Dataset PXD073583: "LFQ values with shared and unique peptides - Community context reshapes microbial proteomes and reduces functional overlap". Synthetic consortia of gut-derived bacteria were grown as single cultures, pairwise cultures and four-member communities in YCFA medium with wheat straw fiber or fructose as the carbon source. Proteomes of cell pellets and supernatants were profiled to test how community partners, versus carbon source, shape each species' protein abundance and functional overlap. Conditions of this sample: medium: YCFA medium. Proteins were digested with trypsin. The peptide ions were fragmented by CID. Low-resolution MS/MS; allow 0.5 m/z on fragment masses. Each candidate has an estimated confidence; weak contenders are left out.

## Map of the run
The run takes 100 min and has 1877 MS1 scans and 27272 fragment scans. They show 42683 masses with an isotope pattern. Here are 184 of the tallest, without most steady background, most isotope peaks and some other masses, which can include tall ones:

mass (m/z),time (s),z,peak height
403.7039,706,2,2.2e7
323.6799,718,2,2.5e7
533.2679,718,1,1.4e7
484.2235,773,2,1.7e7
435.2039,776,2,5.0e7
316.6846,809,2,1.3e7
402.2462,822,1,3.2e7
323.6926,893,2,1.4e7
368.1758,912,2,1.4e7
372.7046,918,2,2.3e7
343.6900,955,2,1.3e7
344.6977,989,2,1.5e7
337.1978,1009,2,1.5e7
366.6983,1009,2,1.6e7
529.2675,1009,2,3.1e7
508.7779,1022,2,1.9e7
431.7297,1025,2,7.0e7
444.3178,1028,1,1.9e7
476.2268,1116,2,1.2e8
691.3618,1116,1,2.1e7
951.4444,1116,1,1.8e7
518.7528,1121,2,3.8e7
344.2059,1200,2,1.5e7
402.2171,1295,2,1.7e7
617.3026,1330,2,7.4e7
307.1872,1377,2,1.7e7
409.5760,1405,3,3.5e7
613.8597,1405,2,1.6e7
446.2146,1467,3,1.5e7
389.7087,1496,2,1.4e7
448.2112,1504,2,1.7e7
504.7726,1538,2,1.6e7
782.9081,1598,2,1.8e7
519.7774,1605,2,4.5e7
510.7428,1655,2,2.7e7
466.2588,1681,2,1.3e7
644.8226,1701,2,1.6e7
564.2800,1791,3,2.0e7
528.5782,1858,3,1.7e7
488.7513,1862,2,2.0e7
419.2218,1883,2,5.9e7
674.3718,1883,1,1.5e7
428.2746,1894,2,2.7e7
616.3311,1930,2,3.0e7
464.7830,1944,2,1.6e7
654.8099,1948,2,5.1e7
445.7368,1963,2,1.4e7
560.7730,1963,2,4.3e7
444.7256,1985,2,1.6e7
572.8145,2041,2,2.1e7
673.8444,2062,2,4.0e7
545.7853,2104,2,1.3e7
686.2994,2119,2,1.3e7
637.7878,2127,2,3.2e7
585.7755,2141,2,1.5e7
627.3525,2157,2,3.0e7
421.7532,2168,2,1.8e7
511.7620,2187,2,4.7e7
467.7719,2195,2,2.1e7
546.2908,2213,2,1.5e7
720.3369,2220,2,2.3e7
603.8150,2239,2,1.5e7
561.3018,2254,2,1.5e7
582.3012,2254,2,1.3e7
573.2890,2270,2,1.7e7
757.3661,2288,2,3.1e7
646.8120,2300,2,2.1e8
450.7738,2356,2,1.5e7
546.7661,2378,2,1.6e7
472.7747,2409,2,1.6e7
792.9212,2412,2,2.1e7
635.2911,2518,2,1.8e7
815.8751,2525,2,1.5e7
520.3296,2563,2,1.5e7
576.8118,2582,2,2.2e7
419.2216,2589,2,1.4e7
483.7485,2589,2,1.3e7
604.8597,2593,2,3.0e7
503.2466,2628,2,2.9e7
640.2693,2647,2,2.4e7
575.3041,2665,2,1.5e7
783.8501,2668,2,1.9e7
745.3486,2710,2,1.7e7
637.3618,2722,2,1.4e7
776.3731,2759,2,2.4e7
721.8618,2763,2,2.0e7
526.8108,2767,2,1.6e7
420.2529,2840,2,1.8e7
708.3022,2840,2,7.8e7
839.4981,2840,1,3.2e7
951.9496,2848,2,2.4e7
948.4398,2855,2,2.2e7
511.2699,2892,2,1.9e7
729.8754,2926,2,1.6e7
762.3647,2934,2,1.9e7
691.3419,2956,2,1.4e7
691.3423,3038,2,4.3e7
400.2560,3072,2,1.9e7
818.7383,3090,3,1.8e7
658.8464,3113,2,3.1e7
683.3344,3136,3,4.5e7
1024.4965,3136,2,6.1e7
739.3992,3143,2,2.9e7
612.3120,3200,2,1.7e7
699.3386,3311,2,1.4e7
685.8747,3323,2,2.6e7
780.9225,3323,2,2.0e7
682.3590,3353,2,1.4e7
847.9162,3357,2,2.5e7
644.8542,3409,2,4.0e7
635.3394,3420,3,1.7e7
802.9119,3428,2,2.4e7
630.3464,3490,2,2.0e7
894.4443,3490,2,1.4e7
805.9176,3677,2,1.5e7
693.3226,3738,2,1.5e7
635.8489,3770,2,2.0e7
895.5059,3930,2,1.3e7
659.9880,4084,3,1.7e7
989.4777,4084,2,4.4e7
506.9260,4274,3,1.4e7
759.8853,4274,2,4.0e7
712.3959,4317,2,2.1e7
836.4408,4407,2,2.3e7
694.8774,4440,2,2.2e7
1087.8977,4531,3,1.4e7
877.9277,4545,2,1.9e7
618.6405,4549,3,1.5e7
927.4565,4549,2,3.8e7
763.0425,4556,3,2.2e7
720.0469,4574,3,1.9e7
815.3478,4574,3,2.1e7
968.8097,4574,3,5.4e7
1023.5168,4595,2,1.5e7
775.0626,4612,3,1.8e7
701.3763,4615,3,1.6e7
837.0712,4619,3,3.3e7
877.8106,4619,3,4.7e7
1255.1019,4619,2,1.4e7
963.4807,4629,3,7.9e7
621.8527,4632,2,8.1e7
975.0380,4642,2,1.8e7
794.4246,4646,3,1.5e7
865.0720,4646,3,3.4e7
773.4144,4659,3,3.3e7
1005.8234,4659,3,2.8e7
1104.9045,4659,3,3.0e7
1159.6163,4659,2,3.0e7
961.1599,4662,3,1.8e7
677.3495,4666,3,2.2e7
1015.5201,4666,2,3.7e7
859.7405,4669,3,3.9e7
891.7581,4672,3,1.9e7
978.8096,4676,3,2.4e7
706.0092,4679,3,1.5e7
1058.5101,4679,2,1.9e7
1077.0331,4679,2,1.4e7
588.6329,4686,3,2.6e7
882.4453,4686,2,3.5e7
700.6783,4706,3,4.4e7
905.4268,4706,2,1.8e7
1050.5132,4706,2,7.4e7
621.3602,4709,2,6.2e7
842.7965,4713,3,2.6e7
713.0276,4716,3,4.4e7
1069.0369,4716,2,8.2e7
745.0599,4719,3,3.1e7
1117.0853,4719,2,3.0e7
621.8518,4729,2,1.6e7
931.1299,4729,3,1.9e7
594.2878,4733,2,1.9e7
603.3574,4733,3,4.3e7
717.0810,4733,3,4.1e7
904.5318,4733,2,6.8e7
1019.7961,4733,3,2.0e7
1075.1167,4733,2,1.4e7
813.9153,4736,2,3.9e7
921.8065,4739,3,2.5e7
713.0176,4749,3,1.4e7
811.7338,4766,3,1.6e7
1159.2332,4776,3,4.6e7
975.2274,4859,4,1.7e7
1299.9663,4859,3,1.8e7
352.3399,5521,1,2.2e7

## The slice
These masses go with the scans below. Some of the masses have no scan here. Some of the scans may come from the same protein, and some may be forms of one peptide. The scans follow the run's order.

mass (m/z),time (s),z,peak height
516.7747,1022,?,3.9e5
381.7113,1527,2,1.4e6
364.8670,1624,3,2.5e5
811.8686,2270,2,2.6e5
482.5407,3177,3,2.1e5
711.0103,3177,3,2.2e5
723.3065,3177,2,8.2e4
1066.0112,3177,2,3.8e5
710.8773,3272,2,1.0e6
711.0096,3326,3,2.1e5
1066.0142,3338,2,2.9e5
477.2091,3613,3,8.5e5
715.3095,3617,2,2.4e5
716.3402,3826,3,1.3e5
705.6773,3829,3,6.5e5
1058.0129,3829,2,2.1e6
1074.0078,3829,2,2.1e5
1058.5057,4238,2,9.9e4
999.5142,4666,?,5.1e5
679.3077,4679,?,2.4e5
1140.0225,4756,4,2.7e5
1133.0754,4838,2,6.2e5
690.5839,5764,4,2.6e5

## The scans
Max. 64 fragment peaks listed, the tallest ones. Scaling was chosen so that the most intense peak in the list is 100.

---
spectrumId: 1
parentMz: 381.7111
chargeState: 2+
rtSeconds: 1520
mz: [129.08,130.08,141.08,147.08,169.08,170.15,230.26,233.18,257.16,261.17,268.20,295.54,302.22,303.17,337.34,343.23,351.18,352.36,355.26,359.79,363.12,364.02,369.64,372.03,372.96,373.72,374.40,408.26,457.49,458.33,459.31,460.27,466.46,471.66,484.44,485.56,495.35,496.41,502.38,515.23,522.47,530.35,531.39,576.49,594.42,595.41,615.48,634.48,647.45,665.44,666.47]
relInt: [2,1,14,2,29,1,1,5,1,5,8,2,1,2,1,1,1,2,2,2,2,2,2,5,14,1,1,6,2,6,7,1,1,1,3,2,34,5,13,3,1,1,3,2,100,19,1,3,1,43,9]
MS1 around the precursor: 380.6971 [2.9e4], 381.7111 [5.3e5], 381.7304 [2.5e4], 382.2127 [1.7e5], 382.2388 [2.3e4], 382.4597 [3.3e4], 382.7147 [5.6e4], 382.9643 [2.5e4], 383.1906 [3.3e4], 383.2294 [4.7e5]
Plausible peptides:
1. PAVSFGGK: 99%
Source protein: Glucose-1-phosphate adenylyltransferase (glgC, A0A1M5XXM6, Butyrivibrio fibrisolvens)
Explained peaks: 261.17 y3; 408.26 y4; 495.35 y5; 594.42 y6; 665.44 y7; 169.08 b2; 268.20 b3; 355.26 b4; 502.38 b5; 129.08 y1-H2O; 484.44 b5-H2O; 141.08 a2; 531.39 a6; 372.96 precursor-H2O 2+; 496.41 y5 M+1; 595.41 y6 M+1; 666.47 y7 M+1

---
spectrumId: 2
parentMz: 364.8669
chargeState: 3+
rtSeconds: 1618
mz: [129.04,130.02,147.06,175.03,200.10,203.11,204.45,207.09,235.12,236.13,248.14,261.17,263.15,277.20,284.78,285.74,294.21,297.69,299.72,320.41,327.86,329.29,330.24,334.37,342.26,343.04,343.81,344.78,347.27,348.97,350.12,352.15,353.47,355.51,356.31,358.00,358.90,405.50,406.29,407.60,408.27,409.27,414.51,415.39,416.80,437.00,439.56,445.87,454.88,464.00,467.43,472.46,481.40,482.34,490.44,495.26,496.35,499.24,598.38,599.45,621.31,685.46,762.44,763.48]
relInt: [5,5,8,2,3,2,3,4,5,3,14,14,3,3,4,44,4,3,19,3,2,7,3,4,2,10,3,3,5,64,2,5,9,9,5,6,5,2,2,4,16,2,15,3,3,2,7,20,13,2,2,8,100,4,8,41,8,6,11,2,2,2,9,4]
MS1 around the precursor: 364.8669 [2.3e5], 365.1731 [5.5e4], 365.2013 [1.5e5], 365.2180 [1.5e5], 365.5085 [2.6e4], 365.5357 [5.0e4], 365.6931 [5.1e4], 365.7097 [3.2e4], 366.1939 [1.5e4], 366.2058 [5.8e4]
Compared with scan 1, this peptide measures about 330.17 Da heavier. Shared peaks include scan 1's y3, y4 and y5. Shifted by that mass: scan 1's b2 to 499.24 (b5 here), b3 to 598.38 (b6 here), b4 to 685.46 (b7 here).
Plausible peptides:
1. MAKPAVSFGGK: 99%
Source protein: Glucose-1-phosphate adenylyltransferase (glgC, A0A1M5XXM6, Butyrivibrio fibrisolvens)
Explained peaks: 147.06 y1; 261.17 y3; 408.27 y4; 495.26 y5; 248.14 y5 2+; 762.44 y8; 445.87 y9 2+; 481.40 y10 2+; 203.11 b2; 499.24 b5; 598.38 b6; 299.72 b6 2+; 685.46 b7; 343.04 b7 2+; 416.80 b8 2+; 409.27 y4 M+1; 496.35 y5 M+1; 599.45 b6 M+1; 763.48 y8 M+1

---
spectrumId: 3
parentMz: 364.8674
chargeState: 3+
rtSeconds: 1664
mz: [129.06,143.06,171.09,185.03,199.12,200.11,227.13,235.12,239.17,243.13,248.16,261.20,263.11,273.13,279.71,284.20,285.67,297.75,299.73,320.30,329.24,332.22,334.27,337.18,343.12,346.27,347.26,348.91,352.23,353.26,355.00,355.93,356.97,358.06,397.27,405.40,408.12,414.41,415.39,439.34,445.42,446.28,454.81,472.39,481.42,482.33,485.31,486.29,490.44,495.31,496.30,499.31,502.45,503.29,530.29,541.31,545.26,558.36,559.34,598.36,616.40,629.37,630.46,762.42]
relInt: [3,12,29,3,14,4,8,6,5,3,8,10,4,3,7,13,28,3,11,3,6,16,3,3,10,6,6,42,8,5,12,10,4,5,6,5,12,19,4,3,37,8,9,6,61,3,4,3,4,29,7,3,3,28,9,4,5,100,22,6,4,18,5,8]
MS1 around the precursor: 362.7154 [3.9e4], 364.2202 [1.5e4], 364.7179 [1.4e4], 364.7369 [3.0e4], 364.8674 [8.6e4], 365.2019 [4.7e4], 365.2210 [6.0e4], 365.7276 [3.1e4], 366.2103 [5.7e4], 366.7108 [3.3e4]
The same precursor as scan 2. The peaks in common include that scan's b6 2+, b7 2+, y3, y4, y5, y5 2+, y8 and y10 2+.
Plausible peptides:
1. MAKPAVSFGGK: 99%
Source protein: Glucose-1-phosphate adenylyltransferase (glgC, A0A1M5XXM6, Butyrivibrio fibrisolvens)
Explained peaks: 261.20 y3; 408.12 y4; 495.31 y5; 248.16 y5 2+; 762.42 y8; 481.42 y10 2+; 499.31 b5; 598.36 b6; 299.73 b6 2+; 343.12 b7 2+; 445.42 b9 2+; 496.30 y5 M+1

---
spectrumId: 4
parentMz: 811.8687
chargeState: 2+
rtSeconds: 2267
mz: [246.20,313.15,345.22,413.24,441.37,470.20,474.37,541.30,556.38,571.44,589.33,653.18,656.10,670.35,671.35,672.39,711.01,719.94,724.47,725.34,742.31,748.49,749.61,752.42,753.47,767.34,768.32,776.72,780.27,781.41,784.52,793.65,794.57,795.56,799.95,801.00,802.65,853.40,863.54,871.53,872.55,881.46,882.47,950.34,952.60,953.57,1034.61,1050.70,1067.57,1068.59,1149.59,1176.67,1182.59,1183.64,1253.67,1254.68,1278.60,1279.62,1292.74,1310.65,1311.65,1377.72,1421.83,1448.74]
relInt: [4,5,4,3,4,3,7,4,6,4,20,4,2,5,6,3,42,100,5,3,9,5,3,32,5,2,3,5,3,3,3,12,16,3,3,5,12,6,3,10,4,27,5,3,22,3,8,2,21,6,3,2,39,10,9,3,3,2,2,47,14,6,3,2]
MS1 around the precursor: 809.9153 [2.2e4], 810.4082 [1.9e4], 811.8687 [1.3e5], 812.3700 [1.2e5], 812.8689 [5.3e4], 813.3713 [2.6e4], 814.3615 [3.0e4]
Plausible peptides:
1. AIQGADDAEYDEVAR: 99%
Source protein: Uncharacterized membrane protein YesL (SAMN02745229_02819, A0A1M5ZY00, Butyrivibrio fibrisolvens)
Explained peaks: 246.20 y2; 345.22 y3; 474.37 y4; 589.33 y5; 752.42 y6; 881.46 y7; 952.60 y8; 1067.57 y9; 1182.59 y10; 1253.67 y11; 1310.65 y12; 719.94 y13 2+; 313.15 b3; 441.37 b5; 556.38 b6; 671.35 b7; 742.31 b8; 871.53 b9; 1034.61 b10; 1149.59 b11; 1278.60 b12; 1377.72 b13; 1448.74 b14; 571.44 y5-H2O; 863.54 y7-H2O; 711.01 y13-H2O 2+; 724.47 b8-H2O; 853.40 b9-H2O; 672.39 b7 M+1; 753.47 y6 M+1; 872.55 b9 M+1; 882.47 y7 M+1; 953.57 y8 M+1; 1068.59 y9 M+1; 1183.64 y10 M+1; 1254.68 y11 M+1; 1279.62 b12 M+1; 1311.65 y12 M+1

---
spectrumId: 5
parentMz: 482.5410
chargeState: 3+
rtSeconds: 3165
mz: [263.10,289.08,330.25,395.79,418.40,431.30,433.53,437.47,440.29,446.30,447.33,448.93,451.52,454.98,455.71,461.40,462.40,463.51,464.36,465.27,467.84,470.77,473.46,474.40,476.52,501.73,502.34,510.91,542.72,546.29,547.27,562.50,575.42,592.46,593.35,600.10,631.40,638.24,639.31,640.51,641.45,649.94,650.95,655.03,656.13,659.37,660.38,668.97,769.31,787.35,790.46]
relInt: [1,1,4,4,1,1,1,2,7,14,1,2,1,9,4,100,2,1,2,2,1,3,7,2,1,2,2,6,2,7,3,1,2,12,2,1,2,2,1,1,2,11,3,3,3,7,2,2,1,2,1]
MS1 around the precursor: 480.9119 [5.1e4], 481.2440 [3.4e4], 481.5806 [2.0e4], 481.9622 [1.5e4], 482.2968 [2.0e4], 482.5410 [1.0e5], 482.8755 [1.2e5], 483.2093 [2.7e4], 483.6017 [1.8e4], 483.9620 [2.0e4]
Plausible peptides:
1. M(+15.99)DYETMLDFHK: 99%
Source protein: Glucose-1-phosphate adenylyltransferase (glgC, A0A1M5XXM6, Butyrivibrio fibrisolvens)
Explained peaks: 546.29 y4; 659.37 y5; 330.25 y5 2+; 395.79 y6 2+; 446.30 y7 2+; 510.91 y8 2+; 592.46 y9 2+; 649.94 y10 2+; 547.27 y4 M+1; 660.38 y5 M+1

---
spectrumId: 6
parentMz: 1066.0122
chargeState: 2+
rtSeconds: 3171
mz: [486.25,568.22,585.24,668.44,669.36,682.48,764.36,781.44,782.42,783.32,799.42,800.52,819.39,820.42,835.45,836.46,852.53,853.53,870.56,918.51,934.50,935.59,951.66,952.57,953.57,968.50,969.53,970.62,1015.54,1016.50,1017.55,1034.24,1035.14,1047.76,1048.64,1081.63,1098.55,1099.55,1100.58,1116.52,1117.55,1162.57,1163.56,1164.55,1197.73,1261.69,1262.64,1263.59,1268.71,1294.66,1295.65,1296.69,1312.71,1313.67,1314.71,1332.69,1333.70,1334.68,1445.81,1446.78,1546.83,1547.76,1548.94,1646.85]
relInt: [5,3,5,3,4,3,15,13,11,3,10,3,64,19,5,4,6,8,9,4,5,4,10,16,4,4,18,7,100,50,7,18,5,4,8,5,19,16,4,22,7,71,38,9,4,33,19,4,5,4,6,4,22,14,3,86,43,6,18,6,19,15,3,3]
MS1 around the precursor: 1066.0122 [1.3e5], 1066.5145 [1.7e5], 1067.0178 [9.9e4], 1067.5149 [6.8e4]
Plausible peptides:
1. ANNADVTIAVM(+15.99)PVPMEEASR: 90%
Source protein: Glucose-1-phosphate adenylyltransferase (glgC, A0A1M5XXM6, Butyrivibrio fibrisolvens)
Explained peaks: 819.39 y7; 918.51 y8; 1015.54 y9; 1162.57 y10; 1261.69 y11; 1332.69 y12; 1445.81 y13; 1546.83 y14; 486.25 b5; 585.24 b6; 799.42 b8; 870.56 b9; 969.53 b10; 1116.52 b11; 1312.71 b13; 568.22 b6-NH3; 668.44 b7-H2O; 669.36 b7-NH3; 781.44 b8-H2O; 852.53 b9-H2O; 853.53 b9-NH3; 951.66 b10-H2O; 952.57 b10-NH3; 1098.55 b11-H2O; 1294.66 b13-H2O; 1295.65 b13-NH3; 800.52 b8 M+1; 820.42 y7 M+1; 953.57 b10-NH3 M+1; 970.62 b10 M+1; 1016.50 y9 M+1; 1117.55 b11 M+1; 1163.56 y10 M+1; 1262.64 y11 M+1; 1296.69 b13-NH3 M+1; 1313.67 b13 M+1; 1333.70 y12 M+1; 1446.78 y13 M+1; 1547.76 y14 M+1

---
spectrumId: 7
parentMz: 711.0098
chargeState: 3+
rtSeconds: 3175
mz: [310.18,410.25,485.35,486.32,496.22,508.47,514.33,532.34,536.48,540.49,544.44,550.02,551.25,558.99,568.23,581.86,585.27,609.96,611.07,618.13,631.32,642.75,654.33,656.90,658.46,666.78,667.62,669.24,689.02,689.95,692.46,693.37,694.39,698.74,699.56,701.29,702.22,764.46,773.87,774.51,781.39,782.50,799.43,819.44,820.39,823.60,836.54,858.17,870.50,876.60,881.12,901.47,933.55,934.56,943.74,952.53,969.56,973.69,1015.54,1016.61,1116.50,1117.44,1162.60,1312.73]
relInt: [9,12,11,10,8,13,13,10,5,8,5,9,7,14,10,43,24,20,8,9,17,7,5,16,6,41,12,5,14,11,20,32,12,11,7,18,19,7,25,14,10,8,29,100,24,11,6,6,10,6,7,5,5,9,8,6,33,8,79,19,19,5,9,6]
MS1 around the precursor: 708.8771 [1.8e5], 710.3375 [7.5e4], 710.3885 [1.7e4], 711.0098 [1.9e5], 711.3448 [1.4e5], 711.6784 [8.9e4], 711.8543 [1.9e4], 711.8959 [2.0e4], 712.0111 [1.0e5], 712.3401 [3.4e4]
The same neutral mass as scan 6, in a different charge state and at about the same time. Shared peaks include scan 6's b8, b9, b10, b11, b13, y7, y9 and y10.
Plausible peptides:
1. ANNADVTIAVM(+15.99)PVPMEEASR: 90%
Source protein: Glucose-1-phosphate adenylyltransferase (glgC, A0A1M5XXM6, Butyrivibrio fibrisolvens)
Explained peaks: 819.44 y7; 410.25 y7 2+; 1015.54 y9; 508.47 y9 2+; 1162.60 y10; 581.86 y10 2+; 631.32 y11 2+; 666.78 y12 2+; 773.87 y14 2+; 823.60 y15 2+; 881.12 y16 2+; 973.69 y18 2+; 585.27 b6; 799.43 b8; 870.50 b9; 969.56 b10; 485.35 b10 2+; 1116.50 b11; 558.99 b11 2+; 1312.73 b13; 656.90 b13 2+; 901.47 y8-NH3; 568.23 b6-NH3; 669.24 b7-NH3; 781.39 b8-H2O; 952.53 b10-NH3; 550.02 b11-H2O 2+; 820.39 y7 M+1; 1016.61 y9 M+1; 1117.44 b11 M+1

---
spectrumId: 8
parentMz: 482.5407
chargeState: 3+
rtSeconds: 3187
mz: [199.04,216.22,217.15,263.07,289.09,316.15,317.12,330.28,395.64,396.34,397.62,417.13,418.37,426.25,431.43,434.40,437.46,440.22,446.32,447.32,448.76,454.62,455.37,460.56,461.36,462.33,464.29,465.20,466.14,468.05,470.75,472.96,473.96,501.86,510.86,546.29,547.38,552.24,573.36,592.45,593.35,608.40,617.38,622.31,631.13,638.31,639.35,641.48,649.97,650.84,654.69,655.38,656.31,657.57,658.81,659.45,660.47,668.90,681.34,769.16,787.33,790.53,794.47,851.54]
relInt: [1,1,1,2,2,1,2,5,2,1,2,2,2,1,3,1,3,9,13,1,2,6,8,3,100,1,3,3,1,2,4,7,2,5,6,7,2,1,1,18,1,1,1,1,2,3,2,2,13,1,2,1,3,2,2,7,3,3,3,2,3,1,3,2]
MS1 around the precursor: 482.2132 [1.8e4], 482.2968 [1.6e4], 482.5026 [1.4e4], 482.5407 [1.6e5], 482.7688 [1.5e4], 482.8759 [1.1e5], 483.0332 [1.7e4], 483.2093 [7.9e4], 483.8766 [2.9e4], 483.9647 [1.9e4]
Same precursor as scan 5 and at about the same time. Shared peaks include that scan's y4, y5, y5 2+, y7 2+, y8 2+, y9 2+ and y10 2+.
Plausible peptides:
1. M(+15.99)DYETMLDFHK: 99%
Source protein: Glucose-1-phosphate adenylyltransferase (glgC, A0A1M5XXM6, Butyrivibrio fibrisolvens)
Explained peaks: 431.43 y3; 546.29 y4; 659.45 y5; 330.28 y5 2+; 446.32 y7 2+; 510.86 y8 2+; 592.45 y9 2+; 649.97 y10 2+; 656.31 b5; 787.33 b6; 638.31 b5-H2O; 547.38 y4 M+1; 660.47 y5 M+1

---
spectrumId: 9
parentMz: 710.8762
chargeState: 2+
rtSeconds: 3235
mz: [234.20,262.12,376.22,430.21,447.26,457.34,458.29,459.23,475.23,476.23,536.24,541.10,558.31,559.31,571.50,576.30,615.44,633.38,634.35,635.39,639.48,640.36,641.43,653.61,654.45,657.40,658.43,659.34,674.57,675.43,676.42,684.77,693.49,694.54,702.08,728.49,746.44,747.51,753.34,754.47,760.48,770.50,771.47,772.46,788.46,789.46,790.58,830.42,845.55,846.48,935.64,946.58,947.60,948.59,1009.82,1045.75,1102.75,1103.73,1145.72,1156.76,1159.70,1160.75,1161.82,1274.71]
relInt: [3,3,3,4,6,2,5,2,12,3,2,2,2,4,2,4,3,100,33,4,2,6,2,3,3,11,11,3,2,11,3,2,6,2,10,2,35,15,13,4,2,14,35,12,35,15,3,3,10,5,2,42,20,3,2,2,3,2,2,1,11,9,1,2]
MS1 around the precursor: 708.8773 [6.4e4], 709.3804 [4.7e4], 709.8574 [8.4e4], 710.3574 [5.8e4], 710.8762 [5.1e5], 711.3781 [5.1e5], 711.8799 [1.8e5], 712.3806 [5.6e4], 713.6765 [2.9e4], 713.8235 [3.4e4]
Plausible peptides:
1. NFGGVTVLPPYEK: 99%
Source protein: Glucose-1-phosphate adenylyltransferase (glgC, A0A1M5XXM6, Butyrivibrio fibrisolvens)
Explained peaks: 536.24 y4; 633.38 y5; 746.44 y6; 845.55 y7; 946.58 y8; 1102.75 y10; 1159.70 y11; 262.12 b2; 376.22 b4; 475.23 b5; 576.30 b6; 675.43 b7; 788.46 b8; 1145.72 b11; 1274.71 b12; 615.44 y5-H2O; 728.49 y6-H2O; 458.29 b5-NH3; 558.31 b6-H2O; 559.31 b6-NH3; 657.40 b7-H2O; 770.50 b8-H2O; 771.47 b8-NH3; 234.20 a2; 447.26 a5; 760.48 a8; 702.08 precursor-H2O 2+; 459.23 b5-NH3 M+1; 476.23 b5 M+1; 634.35 y5 M+1; 676.42 b7 M+1; 747.51 y6 M+1; 772.46 b8-NH3 M+1; 789.46 b8 M+1; 846.48 y7 M+1; 947.60 y8 M+1; 1103.73 y10 M+1; 1160.75 y11 M+1

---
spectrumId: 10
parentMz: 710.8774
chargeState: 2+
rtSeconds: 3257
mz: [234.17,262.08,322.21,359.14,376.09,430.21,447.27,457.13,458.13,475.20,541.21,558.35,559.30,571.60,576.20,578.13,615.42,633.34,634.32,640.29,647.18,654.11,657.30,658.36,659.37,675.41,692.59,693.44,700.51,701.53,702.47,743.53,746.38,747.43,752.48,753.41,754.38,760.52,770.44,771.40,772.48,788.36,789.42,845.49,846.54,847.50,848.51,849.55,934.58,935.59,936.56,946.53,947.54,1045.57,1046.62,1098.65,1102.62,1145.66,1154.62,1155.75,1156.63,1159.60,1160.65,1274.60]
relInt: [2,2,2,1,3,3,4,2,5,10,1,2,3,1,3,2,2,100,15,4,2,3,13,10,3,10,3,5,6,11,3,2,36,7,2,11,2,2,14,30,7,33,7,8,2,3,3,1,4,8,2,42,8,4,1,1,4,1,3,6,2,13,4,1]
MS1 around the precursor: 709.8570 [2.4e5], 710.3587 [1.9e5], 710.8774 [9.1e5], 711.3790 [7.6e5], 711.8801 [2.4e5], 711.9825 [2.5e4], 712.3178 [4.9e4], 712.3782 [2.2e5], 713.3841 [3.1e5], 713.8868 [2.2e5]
The same precursor as scan 9 and at about the same time. Recurring here: that scan's b11, b12, y5, y6, y7, y8, y10 and y11.
Plausible peptides:
1. NFGGVTVLPPYEK: 99%
Source protein: Glucose-1-phosphate adenylyltransferase (glgC, A0A1M5XXM6, Butyrivibrio fibrisolvens)
Explained peaks: 633.34 y5; 746.38 y6; 845.49 y7; 946.53 y8; 1045.57 y9; 1102.62 y10; 1159.60 y11; 262.08 b2; 376.09 b4; 475.20 b5; 576.20 b6; 675.41 b7; 788.36 b8; 1145.66 b11; 1274.60 b12; 359.14 b4-NH3; 458.13 b5-NH3; 558.35 b6-H2O; 559.30 b6-NH3; 657.30 b7-H2O; 770.44 b8-H2O; 771.40 b8-NH3; 234.17 a2; 447.27 a5; 701.53 precursor-H2O 2+; 634.32 y5 M+1; 747.43 y6 M+1; 772.48 b8-NH3 M+1; 789.42 b8 M+1; 846.54 y7 M+1; 947.54 y8 M+1; 1046.62 y9 M+1; 1160.65 y11 M+1

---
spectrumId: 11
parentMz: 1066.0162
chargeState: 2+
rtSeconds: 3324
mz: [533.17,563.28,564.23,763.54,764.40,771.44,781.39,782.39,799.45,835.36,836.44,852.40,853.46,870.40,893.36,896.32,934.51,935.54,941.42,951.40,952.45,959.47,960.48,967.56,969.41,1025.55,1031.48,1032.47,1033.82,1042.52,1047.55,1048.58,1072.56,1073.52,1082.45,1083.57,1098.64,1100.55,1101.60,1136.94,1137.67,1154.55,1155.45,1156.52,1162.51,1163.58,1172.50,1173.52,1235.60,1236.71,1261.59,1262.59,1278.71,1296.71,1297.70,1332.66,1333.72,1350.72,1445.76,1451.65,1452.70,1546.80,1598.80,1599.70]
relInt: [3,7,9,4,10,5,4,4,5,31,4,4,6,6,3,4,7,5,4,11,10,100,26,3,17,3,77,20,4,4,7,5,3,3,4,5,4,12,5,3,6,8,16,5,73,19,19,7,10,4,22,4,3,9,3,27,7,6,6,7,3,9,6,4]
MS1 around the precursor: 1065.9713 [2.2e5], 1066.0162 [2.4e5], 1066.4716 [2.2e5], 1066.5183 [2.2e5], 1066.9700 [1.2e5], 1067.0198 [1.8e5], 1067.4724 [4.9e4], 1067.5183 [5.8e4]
Same precursor as scan 6, but 3 min later. A modification may sit on another residue here, which would move the fragments between the two sites. Recurring here: scan 6's b8, b9, b10, y10, y11, y12, y13 and y14.
Plausible peptides:
1. ANNADVTIAVMPVPM(+15.99)EEASR: 90%
Source protein: Glucose-1-phosphate adenylyltransferase (glgC, A0A1M5XXM6, Butyrivibrio fibrisolvens)
Explained peaks: 835.36 y7; 934.51 y8; 1031.48 y9; 1162.51 y10; 1261.59 y11; 1332.66 y12; 1445.76 y13; 1546.80 y14; 799.45 b8; 870.40 b9; 969.41 b10; 1100.55 b11; 1296.71 b13; 781.39 b8-H2O; 782.39 b8-NH3; 852.40 b9-H2O; 853.46 b9-NH3; 951.40 b10-H2O; 1082.45 b11-H2O; 1083.57 b11-NH3; 1278.71 b13-H2O; 771.44 a8; 1072.56 a11; 836.44 y7 M+1; 935.54 y8 M+1; 1032.47 y9 M+1; 1101.60 b11 M+1; 1163.58 y10 M+1; 1262.59 y11 M+1; 1297.70 b13 M+1; 1333.72 y12 M+1

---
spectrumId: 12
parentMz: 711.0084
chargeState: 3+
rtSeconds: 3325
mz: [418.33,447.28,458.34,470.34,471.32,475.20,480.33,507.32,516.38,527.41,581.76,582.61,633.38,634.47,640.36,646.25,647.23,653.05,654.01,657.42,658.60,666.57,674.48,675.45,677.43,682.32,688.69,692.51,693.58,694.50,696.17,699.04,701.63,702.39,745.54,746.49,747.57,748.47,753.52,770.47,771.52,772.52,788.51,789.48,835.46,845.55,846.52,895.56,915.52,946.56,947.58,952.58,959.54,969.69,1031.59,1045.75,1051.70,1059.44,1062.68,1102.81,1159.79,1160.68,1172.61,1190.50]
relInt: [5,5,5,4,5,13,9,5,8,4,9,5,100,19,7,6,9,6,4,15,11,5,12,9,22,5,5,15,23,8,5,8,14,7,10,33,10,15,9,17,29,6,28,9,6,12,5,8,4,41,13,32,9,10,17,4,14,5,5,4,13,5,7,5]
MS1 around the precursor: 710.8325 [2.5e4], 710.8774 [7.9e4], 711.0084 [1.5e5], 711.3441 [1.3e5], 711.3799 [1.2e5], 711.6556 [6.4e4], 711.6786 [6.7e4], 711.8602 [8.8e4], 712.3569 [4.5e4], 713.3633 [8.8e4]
Plausible peptides:
1. ANNADVTIAVMPVPM(+15.99)EEASR: 60%
Source protein: Glucose-1-phosphate adenylyltransferase (glgC, A0A1M5XXM6, Butyrivibrio fibrisolvens), if the peptide is right
Explained peaks: 418.33 y7 2+; 1031.59 y9; 516.38 y9 2+; 581.76 y10 2+; 969.69 b10

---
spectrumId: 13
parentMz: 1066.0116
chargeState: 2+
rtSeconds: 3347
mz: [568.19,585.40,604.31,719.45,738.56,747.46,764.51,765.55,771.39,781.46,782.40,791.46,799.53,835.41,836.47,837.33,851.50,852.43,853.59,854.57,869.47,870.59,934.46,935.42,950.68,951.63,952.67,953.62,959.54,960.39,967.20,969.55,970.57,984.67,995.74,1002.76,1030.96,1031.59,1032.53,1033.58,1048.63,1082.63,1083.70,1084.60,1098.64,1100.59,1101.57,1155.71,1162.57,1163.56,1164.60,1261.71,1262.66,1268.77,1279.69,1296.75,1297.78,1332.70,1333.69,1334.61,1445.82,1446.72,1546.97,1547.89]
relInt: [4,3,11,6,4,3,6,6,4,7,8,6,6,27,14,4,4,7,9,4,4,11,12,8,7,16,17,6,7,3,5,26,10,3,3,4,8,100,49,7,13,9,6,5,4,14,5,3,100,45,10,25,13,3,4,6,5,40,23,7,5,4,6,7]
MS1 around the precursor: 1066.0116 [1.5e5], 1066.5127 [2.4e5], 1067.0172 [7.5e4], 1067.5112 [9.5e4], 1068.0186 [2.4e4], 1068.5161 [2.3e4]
The same neutral mass as scan 7, at another charge, but 3 min later. A modification may sit on another residue here, which would move the fragments between the two sites. Recurring here: scan 7's b6, b8, b9, b10 and y10.
Plausible peptides:
1. ANNADVTIAVMPVPM(+15.99)EEASR: 99%
Source protein: Glucose-1-phosphate adenylyltransferase (glgC, A0A1M5XXM6, Butyrivibrio fibrisolvens)
Explained peaks: 835.41 y7; 934.46 y8; 1031.59 y9; 1162.57 y10; 1261.71 y11; 1332.70 y12; 1445.82 y13; 585.40 b6; 799.53 b8; 870.59 b9; 969.55 b10; 1100.59 b11; 1296.75 b13; 568.19 b6-NH3; 781.46 b8-H2O; 782.40 b8-NH3; 852.43 b9-H2O; 853.59 b9-NH3; 951.63 b10-H2O; 1082.63 b11-H2O; 1279.69 b13-NH3; 771.39 a8; 836.47 y7 M+1; 854.57 b9-NH3 M+1; 935.42 y8 M+1; 970.57 b10 M+1; 1032.53 y9 M+1; 1101.57 b11 M+1; 1163.56 y10 M+1; 1262.66 y11 M+1; 1297.78 b13 M+1; 1333.69 y12 M+1; 1446.72 y13 M+1

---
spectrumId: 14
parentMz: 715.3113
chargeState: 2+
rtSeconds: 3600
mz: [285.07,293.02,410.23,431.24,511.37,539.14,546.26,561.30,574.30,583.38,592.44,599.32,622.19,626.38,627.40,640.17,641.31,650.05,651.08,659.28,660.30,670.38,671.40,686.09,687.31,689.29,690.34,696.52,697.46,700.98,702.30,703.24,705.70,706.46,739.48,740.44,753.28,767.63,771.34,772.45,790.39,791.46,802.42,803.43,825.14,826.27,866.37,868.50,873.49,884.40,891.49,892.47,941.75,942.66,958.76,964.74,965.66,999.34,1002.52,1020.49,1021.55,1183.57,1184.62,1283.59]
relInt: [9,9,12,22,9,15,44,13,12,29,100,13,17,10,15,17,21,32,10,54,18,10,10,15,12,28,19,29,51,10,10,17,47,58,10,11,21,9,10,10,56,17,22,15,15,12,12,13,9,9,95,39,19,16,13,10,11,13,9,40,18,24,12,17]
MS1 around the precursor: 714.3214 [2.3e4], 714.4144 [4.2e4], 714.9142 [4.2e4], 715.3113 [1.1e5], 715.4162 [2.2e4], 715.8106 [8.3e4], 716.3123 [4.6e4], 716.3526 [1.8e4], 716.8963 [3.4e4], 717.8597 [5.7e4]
Relative to scan 8, the neutral mass is about 15.99 Da lighter. Shared peaks include that scan's y3, y4, y5, y9 2+ and y10 2+. Shifted by that mass: scan 8's b5 to 640.17, b6 to 771.34.
Plausible peptides:
1. MDYETMLDFHK: 99%
Source protein: Glucose-1-phosphate adenylyltransferase (glgC, A0A1M5XXM6, Butyrivibrio fibrisolvens)
Explained peaks: 431.24 y3; 546.26 y4; 659.28 y5; 790.39 y6; 891.49 y7; 1020.49 y8; 1183.57 y9; 592.44 y9 2+; 650.05 y10 2+; 410.23 b3; 539.14 b4; 640.17 b5; 771.34 b6; 884.40 b7; 999.34 b8; 1283.59 b10; 1002.52 y8-H2O; 622.19 b5-H2O; 753.28 b6-H2O; 866.37 b7-H2O; 706.46 precursor-H2O 2+; 660.30 y5 M+1; 791.46 y6 M+1; 892.47 y7 M+1; 1021.55 y8 M+1; 1184.62 y9 M+1

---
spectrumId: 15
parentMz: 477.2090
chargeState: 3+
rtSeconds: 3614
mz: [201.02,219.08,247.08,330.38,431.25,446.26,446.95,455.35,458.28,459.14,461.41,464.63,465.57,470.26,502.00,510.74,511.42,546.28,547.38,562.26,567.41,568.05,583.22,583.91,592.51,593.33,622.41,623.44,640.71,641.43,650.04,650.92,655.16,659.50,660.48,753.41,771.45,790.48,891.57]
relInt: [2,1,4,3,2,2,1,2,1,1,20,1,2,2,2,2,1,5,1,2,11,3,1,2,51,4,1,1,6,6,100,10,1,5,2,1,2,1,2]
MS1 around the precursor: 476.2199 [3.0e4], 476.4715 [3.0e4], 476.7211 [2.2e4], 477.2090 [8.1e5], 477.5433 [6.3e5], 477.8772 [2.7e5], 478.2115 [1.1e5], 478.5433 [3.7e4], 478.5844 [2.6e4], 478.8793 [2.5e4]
Same neutral mass as scan 14, at another charge and at about the same time. The peaks in common include scan 14's y4, y5, y9 2+ and y10 2+.
Plausible peptides:
1. MDYETMLDFHK: 99%
Source protein: Glucose-1-phosphate adenylyltransferase (glgC, A0A1M5XXM6, Butyrivibrio fibrisolvens)
Explained peaks: 546.28 y4; 659.50 y5; 330.38 y5 2+; 446.26 y7 2+; 510.74 y8 2+; 592.51 y9 2+; 650.04 y10 2+; 247.08 b2; 547.38 y4 M+1; 660.48 y5 M+1

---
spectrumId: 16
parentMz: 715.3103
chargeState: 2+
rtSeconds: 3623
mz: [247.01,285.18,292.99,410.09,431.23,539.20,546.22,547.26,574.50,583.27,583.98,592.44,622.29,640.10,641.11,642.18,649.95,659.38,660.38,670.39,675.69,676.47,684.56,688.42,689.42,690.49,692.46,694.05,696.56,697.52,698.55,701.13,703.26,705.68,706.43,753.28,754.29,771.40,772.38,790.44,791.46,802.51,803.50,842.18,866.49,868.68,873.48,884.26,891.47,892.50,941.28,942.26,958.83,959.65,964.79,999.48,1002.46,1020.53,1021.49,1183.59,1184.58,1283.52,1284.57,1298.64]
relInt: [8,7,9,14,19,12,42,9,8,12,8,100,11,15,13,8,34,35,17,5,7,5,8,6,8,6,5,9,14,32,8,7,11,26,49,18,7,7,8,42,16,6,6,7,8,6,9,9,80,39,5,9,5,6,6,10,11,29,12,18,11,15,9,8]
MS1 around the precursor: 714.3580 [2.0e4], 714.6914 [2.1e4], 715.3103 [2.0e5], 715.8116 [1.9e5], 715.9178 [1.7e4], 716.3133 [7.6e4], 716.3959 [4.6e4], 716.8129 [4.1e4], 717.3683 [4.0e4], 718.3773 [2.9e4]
Same neutral mass as scan 15, in a different charge state and at about the same time. The peaks in common include that scan's b2, y4, y5, y9 2+ and y10 2+.
Plausible peptides:
1. MDYETMLDFHK: 99%
Source protein: Glucose-1-phosphate adenylyltransferase (glgC, A0A1M5XXM6, Butyrivibrio fibrisolvens)
Explained peaks: 431.23 y3; 546.22 y4; 659.38 y5; 790.44 y6; 891.47 y7; 1020.53 y8; 1183.59 y9; 592.44 y9 2+; 1298.64 y10; 649.95 y10 2+; 247.01 b2; 410.09 b3; 539.20 b4; 640.10 b5; 771.40 b6; 884.26 b7; 999.48 b8; 1283.52 b10; 772.38 y6-H2O; 873.48 y7-H2O; 1002.46 y8-H2O; 583.27 y9-H2O 2+; 622.29 b5-H2O; 753.28 b6-H2O; 706.43 precursor-H2O 2+; 547.26 y4 M+1; 660.38 y5 M+1; 791.46 y6 M+1; 892.50 y7 M+1; 1021.49 y8 M+1; 1184.58 y9 M+1; 1284.57 b10 M+1

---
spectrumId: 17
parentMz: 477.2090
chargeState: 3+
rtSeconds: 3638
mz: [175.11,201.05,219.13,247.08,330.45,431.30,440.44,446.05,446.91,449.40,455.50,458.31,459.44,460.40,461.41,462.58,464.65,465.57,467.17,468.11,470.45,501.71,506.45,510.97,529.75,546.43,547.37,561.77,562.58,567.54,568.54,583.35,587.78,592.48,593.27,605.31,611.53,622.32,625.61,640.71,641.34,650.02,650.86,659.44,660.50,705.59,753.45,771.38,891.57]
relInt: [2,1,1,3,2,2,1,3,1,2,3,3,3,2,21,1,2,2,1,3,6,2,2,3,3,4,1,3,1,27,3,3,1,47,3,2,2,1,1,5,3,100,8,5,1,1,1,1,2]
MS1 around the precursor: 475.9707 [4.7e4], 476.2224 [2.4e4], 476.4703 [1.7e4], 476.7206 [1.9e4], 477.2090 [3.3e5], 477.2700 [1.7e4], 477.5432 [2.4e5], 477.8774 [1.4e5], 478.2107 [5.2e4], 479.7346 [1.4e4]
Same precursor as scan 15 and at about the same time. The peaks in common include scan 15's b2, y4, y5, y8 2+, y9 2+ and y10 2+.
Plausible peptides:
1. MDYETMLDFHK: 99%
Source protein: Glucose-1-phosphate adenylyltransferase (glgC, A0A1M5XXM6, Butyrivibrio fibrisolvens)
Explained peaks: 546.43 y4; 659.44 y5; 510.97 y8 2+; 592.48 y9 2+; 650.02 y10 2+; 247.08 b2; 547.37 y4 M+1; 660.50 y5 M+1

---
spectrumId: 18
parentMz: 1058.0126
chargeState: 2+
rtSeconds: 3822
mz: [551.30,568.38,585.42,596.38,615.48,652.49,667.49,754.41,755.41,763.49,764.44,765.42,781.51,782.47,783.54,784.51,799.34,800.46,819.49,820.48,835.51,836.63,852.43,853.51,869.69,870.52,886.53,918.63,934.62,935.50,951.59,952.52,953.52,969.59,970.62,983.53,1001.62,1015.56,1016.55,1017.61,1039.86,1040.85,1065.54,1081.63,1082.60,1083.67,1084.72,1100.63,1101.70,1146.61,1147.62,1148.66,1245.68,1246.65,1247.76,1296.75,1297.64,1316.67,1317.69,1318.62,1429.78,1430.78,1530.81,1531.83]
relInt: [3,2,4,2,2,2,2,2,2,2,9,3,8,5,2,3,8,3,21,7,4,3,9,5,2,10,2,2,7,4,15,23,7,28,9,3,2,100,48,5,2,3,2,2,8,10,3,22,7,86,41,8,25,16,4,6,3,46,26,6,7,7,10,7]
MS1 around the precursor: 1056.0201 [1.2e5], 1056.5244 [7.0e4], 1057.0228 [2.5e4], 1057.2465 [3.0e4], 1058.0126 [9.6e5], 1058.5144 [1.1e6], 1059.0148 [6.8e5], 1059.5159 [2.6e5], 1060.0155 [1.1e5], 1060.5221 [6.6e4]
Relative to scan 7, this peptide measures about 16.00 Da lighter. Shared peaks include scan 7's b6, b8, b9, b10, y7 and y9. Shifted by that mass: that scan's b11 to 1100.63, b13 to 1296.75, y10 to 1146.61.
Plausible peptides:
1. ANNADVTIAVMPVPMEEASR: 90%
Source protein: Glucose-1-phosphate adenylyltransferase (glgC, A0A1M5XXM6, Butyrivibrio fibrisolvens)
Explained peaks: 819.49 y7; 918.63 y8; 1015.56 y9; 1146.61 y10; 1245.68 y11; 1316.67 y12; 1429.78 y13; 1530.81 y14; 585.42 b6; 799.34 b8; 870.52 b9; 969.59 b10; 1100.63 b11; 1296.75 b13; 568.38 b6-NH3; 781.51 b8-H2O; 852.43 b9-H2O; 951.59 b10-H2O; 952.52 b10-NH3; 1082.60 b11-H2O; 1083.67 b11-NH3; 800.46 b8 M+1; 820.48 y7 M+1; 953.52 b10-NH3 M+1; 970.62 b10 M+1; 1016.55 y9 M+1; 1084.72 b11-NH3 M+1; 1101.70 b11 M+1; 1147.62 y10 M+1; 1246.65 y11 M+1; 1297.64 b13 M+1; 1317.69 y12 M+1; 1430.78 y13 M+1; 1531.83 y14 M+1

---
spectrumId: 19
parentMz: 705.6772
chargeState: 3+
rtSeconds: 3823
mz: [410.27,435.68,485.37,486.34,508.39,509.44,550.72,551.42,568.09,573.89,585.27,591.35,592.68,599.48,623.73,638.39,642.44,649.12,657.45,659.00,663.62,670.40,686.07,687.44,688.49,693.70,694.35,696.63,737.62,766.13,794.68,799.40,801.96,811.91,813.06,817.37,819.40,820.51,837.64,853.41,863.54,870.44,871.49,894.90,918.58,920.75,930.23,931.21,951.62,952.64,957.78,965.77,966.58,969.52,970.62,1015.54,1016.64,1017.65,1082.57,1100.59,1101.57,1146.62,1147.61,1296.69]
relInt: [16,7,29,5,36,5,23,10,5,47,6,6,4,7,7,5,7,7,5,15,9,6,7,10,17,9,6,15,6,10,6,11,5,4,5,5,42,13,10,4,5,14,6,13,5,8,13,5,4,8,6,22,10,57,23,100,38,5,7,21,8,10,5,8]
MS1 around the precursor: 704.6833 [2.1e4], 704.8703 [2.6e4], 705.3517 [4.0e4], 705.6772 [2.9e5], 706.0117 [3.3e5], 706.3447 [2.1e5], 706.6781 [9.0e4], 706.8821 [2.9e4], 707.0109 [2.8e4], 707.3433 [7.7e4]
The same neutral mass as scan 18, at another charge and at about the same time. Shared peaks include that scan's b8, b9, b10, b11, b13, y7, y9 and y10.
Plausible peptides:
1. ANNADVTIAVMPVPMEEASR: 99%
Source protein: Glucose-1-phosphate adenylyltransferase (glgC, A0A1M5XXM6, Butyrivibrio fibrisolvens)
Explained peaks: 591.35 y5; 819.40 y7; 410.27 y7 2+; 1015.54 y9; 508.39 y9 2+; 1146.62 y10; 573.89 y10 2+; 659.00 y12 2+; 766.13 y14 2+; 965.77 y18 2+; 585.27 b6; 799.40 b8; 870.44 b9; 969.52 b10; 485.37 b10 2+; 1100.59 b11; 550.72 b11 2+; 599.48 b12 2+; 1296.69 b13; 853.41 b9-NH3; 951.62 b10-H2O; 1082.57 b11-H2O; 688.49 b14-H2O 2+; 820.51 y7 M+1; 871.49 b9 M+1; 970.62 b10 M+1; 1016.64 y9 M+1; 1101.57 b11 M+1; 1147.61 y10 M+1

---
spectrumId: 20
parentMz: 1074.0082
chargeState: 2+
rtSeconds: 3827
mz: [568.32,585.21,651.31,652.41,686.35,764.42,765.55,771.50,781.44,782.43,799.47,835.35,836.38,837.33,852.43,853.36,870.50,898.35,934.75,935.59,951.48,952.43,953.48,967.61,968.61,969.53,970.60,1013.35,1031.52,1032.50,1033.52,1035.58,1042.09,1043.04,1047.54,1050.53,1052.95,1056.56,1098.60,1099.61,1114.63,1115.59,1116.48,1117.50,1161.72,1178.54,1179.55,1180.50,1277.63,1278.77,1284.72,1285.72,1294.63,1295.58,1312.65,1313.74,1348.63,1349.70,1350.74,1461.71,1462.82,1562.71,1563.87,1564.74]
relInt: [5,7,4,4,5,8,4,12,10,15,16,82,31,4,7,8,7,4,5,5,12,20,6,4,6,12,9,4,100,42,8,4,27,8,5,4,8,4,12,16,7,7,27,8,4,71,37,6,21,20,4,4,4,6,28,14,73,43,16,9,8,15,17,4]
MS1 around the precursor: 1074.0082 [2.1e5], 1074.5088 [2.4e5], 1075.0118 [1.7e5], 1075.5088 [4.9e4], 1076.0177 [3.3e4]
Compared with scan 11, the neutral mass is about 15.98 Da heavier. Shared peaks include scan 11's b8, b9, b10, y7 and y9. Moved by the same mass: that scan's b11 to 1116.48, b13 to 1312.65, y10 to 1178.54, y11 to 1277.63, y12 to 1348.63.
Plausible peptides:
1. ANNADVTIAVM(+15.99)PVPM(+15.99)EEASR: 90%
Source protein: Glucose-1-phosphate adenylyltransferase (glgC, A0A1M5XXM6, Butyrivibrio fibrisolvens)
Explained peaks: 835.35 y7; 1031.52 y9; 1178.54 y10; 1277.63 y11; 1348.63 y12; 1461.71 y13; 1562.71 y14; 585.21 b6; 686.35 b7; 799.47 b8; 870.50 b9; 969.53 b10; 1116.48 b11; 1312.65 b13; 568.32 b6-NH3; 781.44 b8-H2O; 852.43 b9-H2O; 853.36 b9-NH3; 951.48 b10-H2O; 952.43 b10-NH3; 1098.60 b11-H2O; 1099.61 b11-NH3; 1294.63 b13-H2O; 1295.58 b13-NH3; 771.50 a8; 1284.72 a13; 836.38 y7 M+1; 953.48 b10-NH3 M+1; 970.60 b10 M+1; 1032.50 y9 M+1; 1117.50 b11 M+1; 1179.55 y10 M+1; 1278.77 y11 M+1; 1313.74 b13 M+1; 1349.70 y12 M+1; 1462.82 y13 M+1; 1563.87 y14 M+1

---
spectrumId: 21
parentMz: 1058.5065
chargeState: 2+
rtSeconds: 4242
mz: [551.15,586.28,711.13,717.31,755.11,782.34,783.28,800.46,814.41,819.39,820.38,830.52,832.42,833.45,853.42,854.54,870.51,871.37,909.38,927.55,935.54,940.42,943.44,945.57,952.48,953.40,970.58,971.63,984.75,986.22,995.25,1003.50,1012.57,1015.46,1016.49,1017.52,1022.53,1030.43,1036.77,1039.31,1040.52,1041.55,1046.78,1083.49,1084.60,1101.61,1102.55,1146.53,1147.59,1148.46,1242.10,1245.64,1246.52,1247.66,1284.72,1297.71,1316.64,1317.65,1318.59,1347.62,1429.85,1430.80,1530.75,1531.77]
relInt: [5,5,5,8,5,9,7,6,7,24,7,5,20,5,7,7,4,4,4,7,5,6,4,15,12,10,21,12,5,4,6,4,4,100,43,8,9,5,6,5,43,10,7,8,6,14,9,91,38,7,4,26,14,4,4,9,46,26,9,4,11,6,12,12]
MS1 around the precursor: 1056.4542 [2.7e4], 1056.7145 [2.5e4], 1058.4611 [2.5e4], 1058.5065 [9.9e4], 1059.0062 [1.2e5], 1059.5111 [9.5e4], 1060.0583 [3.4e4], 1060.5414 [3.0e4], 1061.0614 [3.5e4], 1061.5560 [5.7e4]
Plausible peptides:
1. AN(+0.98)NADVTIAVMPVPMEEASR: 45%
2. ANN(+0.98)ADVTIAVMPVPMEEASR: 40%
Localization is not certain.
Source protein: Glucose-1-phosphate adenylyltransferase (glgC, A0A1M5XXM6, Butyrivibrio fibrisolvens)
Explained peaks (top candidate): 819.39 y7; 1015.46 y9; 1146.53 y10; 1245.64 y11; 1316.64 y12; 1429.85 y13; 1530.75 y14; 586.28 b6; 800.46 b8; 871.37 b9; 970.58 b10; 1101.61 b11; 1297.71 b13; 782.34 b8-H2O; 853.42 b9-H2O; 952.48 b10-H2O; 1083.49 b11-H2O; 820.38 y7 M+1; 971.63 b10 M+1; 1016.49 y9 M+1; 1102.55 b11 M+1; 1147.59 y10 M+1; 1246.52 y11 M+1; 1317.65 y12 M+1; 1430.80 y13 M+1; 1531.77 y14 M+1

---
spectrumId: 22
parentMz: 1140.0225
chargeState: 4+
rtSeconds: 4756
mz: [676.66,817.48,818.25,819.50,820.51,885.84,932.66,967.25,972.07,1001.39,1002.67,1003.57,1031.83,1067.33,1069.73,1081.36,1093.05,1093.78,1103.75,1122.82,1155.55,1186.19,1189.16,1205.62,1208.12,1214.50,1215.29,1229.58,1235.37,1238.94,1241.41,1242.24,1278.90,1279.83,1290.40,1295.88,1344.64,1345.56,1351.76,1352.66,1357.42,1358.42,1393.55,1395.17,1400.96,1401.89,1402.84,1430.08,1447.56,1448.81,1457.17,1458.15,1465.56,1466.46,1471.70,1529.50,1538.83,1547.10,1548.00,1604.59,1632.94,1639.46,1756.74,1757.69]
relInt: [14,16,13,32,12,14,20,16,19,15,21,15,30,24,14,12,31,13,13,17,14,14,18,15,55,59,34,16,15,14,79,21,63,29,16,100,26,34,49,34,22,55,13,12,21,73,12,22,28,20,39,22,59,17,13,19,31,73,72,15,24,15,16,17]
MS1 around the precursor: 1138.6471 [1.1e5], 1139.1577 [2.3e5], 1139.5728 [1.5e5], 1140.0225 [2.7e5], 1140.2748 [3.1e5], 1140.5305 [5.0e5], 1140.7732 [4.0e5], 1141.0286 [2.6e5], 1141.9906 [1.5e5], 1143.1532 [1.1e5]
Plausible peptides:
1. VGNSEWYTGTANAIYQN(+0.98)MEYMEAYHPDYVLILSGDHIYK: 30%
2. VGN(+0.98)SEWYTGTANAIYQNMEYMEAYHPDYVLILSGDHIYK: 10%
3. VGNSEWYTGTAN(+0.98)AIYQNMEYMEAYHPDYVLILSGDHIYK: 10%
4. VGNSEWYTGTANAIYQ(+0.98)NMEYMEAYHPDYVLILSGDHIYK: 10%
Localization is not certain.
Source protein: Glucose-1-phosphate adenylyltransferase (glgC, A0A1M5XXM6, Butyrivibrio fibrisolvens), if the peptide is right
Explained peaks (top candidate): 819.50 y7; 932.66 y8; 1632.94 y14; 967.25 y16 2+; 1002.67 y17 2+; 1067.33 y18 2+; 1214.50 y20 2+; 1278.90 y21 2+; 1401.89 y23 2+; 1465.56 y24 2+; 1547.10 y25 2+; 1069.73 y26 3+; 1639.46 y27 2+; 1241.41 y32 3+; 1295.88 y33 3+; 1400.96 y35 3+; 1430.08 y36 3+; 1351.76 b13; 1756.74 b30 2+; 820.51 y7 M+1; 1352.66 b13 M+1

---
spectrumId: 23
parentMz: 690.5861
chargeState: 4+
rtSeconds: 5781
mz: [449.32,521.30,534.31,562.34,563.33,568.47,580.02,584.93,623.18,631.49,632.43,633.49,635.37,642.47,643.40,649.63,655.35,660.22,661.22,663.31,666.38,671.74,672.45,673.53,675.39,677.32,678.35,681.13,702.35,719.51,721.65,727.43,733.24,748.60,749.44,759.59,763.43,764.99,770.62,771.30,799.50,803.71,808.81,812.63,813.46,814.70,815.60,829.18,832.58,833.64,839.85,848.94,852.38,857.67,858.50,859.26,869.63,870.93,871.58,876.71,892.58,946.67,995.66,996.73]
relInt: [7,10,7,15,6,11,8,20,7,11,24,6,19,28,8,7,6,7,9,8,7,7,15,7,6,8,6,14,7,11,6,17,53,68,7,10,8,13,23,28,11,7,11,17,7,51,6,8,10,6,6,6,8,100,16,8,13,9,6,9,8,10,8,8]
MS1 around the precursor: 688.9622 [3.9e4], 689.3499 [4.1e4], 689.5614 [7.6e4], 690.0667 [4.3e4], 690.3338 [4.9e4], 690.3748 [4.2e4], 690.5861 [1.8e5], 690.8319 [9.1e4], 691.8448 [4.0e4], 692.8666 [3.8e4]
Plausible peptides:
1. FGIMITDDQNQIVDFEEKPEHPR via the M+1 peak: 98%
Source protein: Glucose-1-phosphate adenylyltransferase (glgC, A0A1M5XXM6, Butyrivibrio fibrisolvens)
Explained peaks: 635.37 y5; 763.43 y6; 892.58 y7; 584.93 y9 2+; 642.47 y10 2+; 748.60 y12 2+; 812.63 y13 2+; 661.22 y16 3+; 733.24 y18 3+; 814.70 y20 3+; 449.32 b4; 562.34 b5; 663.31 b6; 632.43 b11 2+; 521.30 y4-NH3; 869.63 y14 2+ or b15 2+; 563.33 b5 M+1

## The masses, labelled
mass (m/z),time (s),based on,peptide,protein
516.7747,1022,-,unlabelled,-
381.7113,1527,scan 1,PAVSFGGK,glgC
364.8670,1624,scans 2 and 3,MAKPAVSFGGK,glgC
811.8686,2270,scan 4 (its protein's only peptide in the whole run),AIQGADDAEYDEVAR,Uncharacterized membrane protein YesL (A0A1M5ZY00) (rests on one peptide)
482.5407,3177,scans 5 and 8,M(+15.99)DYETMLDFHK,glgC
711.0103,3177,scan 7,ANNADVTIAVM(+15.99)PVPMEEASR,glgC
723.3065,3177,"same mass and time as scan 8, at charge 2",M(+15.99)DYETMLDFHK,glgC
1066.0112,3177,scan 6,ANNADVTIAVM(+15.99)PVPMEEASR,glgC
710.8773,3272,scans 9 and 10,NFGGVTVLPPYEK,glgC
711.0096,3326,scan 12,ANNADVTIAVMPVPM(+15.99)EEASR (uncertain),"glgC, if the peptide is right"
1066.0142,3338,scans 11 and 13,ANNADVTIAVMPVPM(+15.99)EEASR,glgC
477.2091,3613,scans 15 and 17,MDYETMLDFHK,glgC
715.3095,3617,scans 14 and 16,MDYETMLDFHK,glgC
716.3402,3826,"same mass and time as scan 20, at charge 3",ANNADVTIAVM(+15.99)PVPM(+15.99)EEASR,glgC
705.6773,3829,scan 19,ANNADVTIAVMPVPMEEASR,glgC
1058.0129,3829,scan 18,ANNADVTIAVMPVPMEEASR,glgC
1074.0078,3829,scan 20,ANNADVTIAVM(+15.99)PVPM(+15.99)EEASR,glgC
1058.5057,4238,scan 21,AN(+0.98)NADVTIAVMPVPMEEASR (site uncertain),glgC
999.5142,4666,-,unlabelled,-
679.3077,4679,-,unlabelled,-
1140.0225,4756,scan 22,VGNSEWYTGTANAIYQN(+0.98)MEYMEAYHPDYVLILSGDHIYK (only a guess),"glgC, if the peptide is right"
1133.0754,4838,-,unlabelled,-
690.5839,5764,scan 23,FGIMITDDQNQIVDFEEKPEHPR via the M+1 peak,glgC

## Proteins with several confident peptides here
- Scans 1, 2, 3, 5, 6, 7, 8, 9, 10, 11, 13, 14, 15, 16, 17, 18, 19, 20, 21 and 23: 6 peptides of Glucose-1-phosphate adenylyltransferase (glgC, A0A1M5XXM6, Butyrivibrio fibrisolvens). These scans cover residues 26-36, 81-93 and 133-186 of its 424 residues. Scans 12 and 22 may belong here too.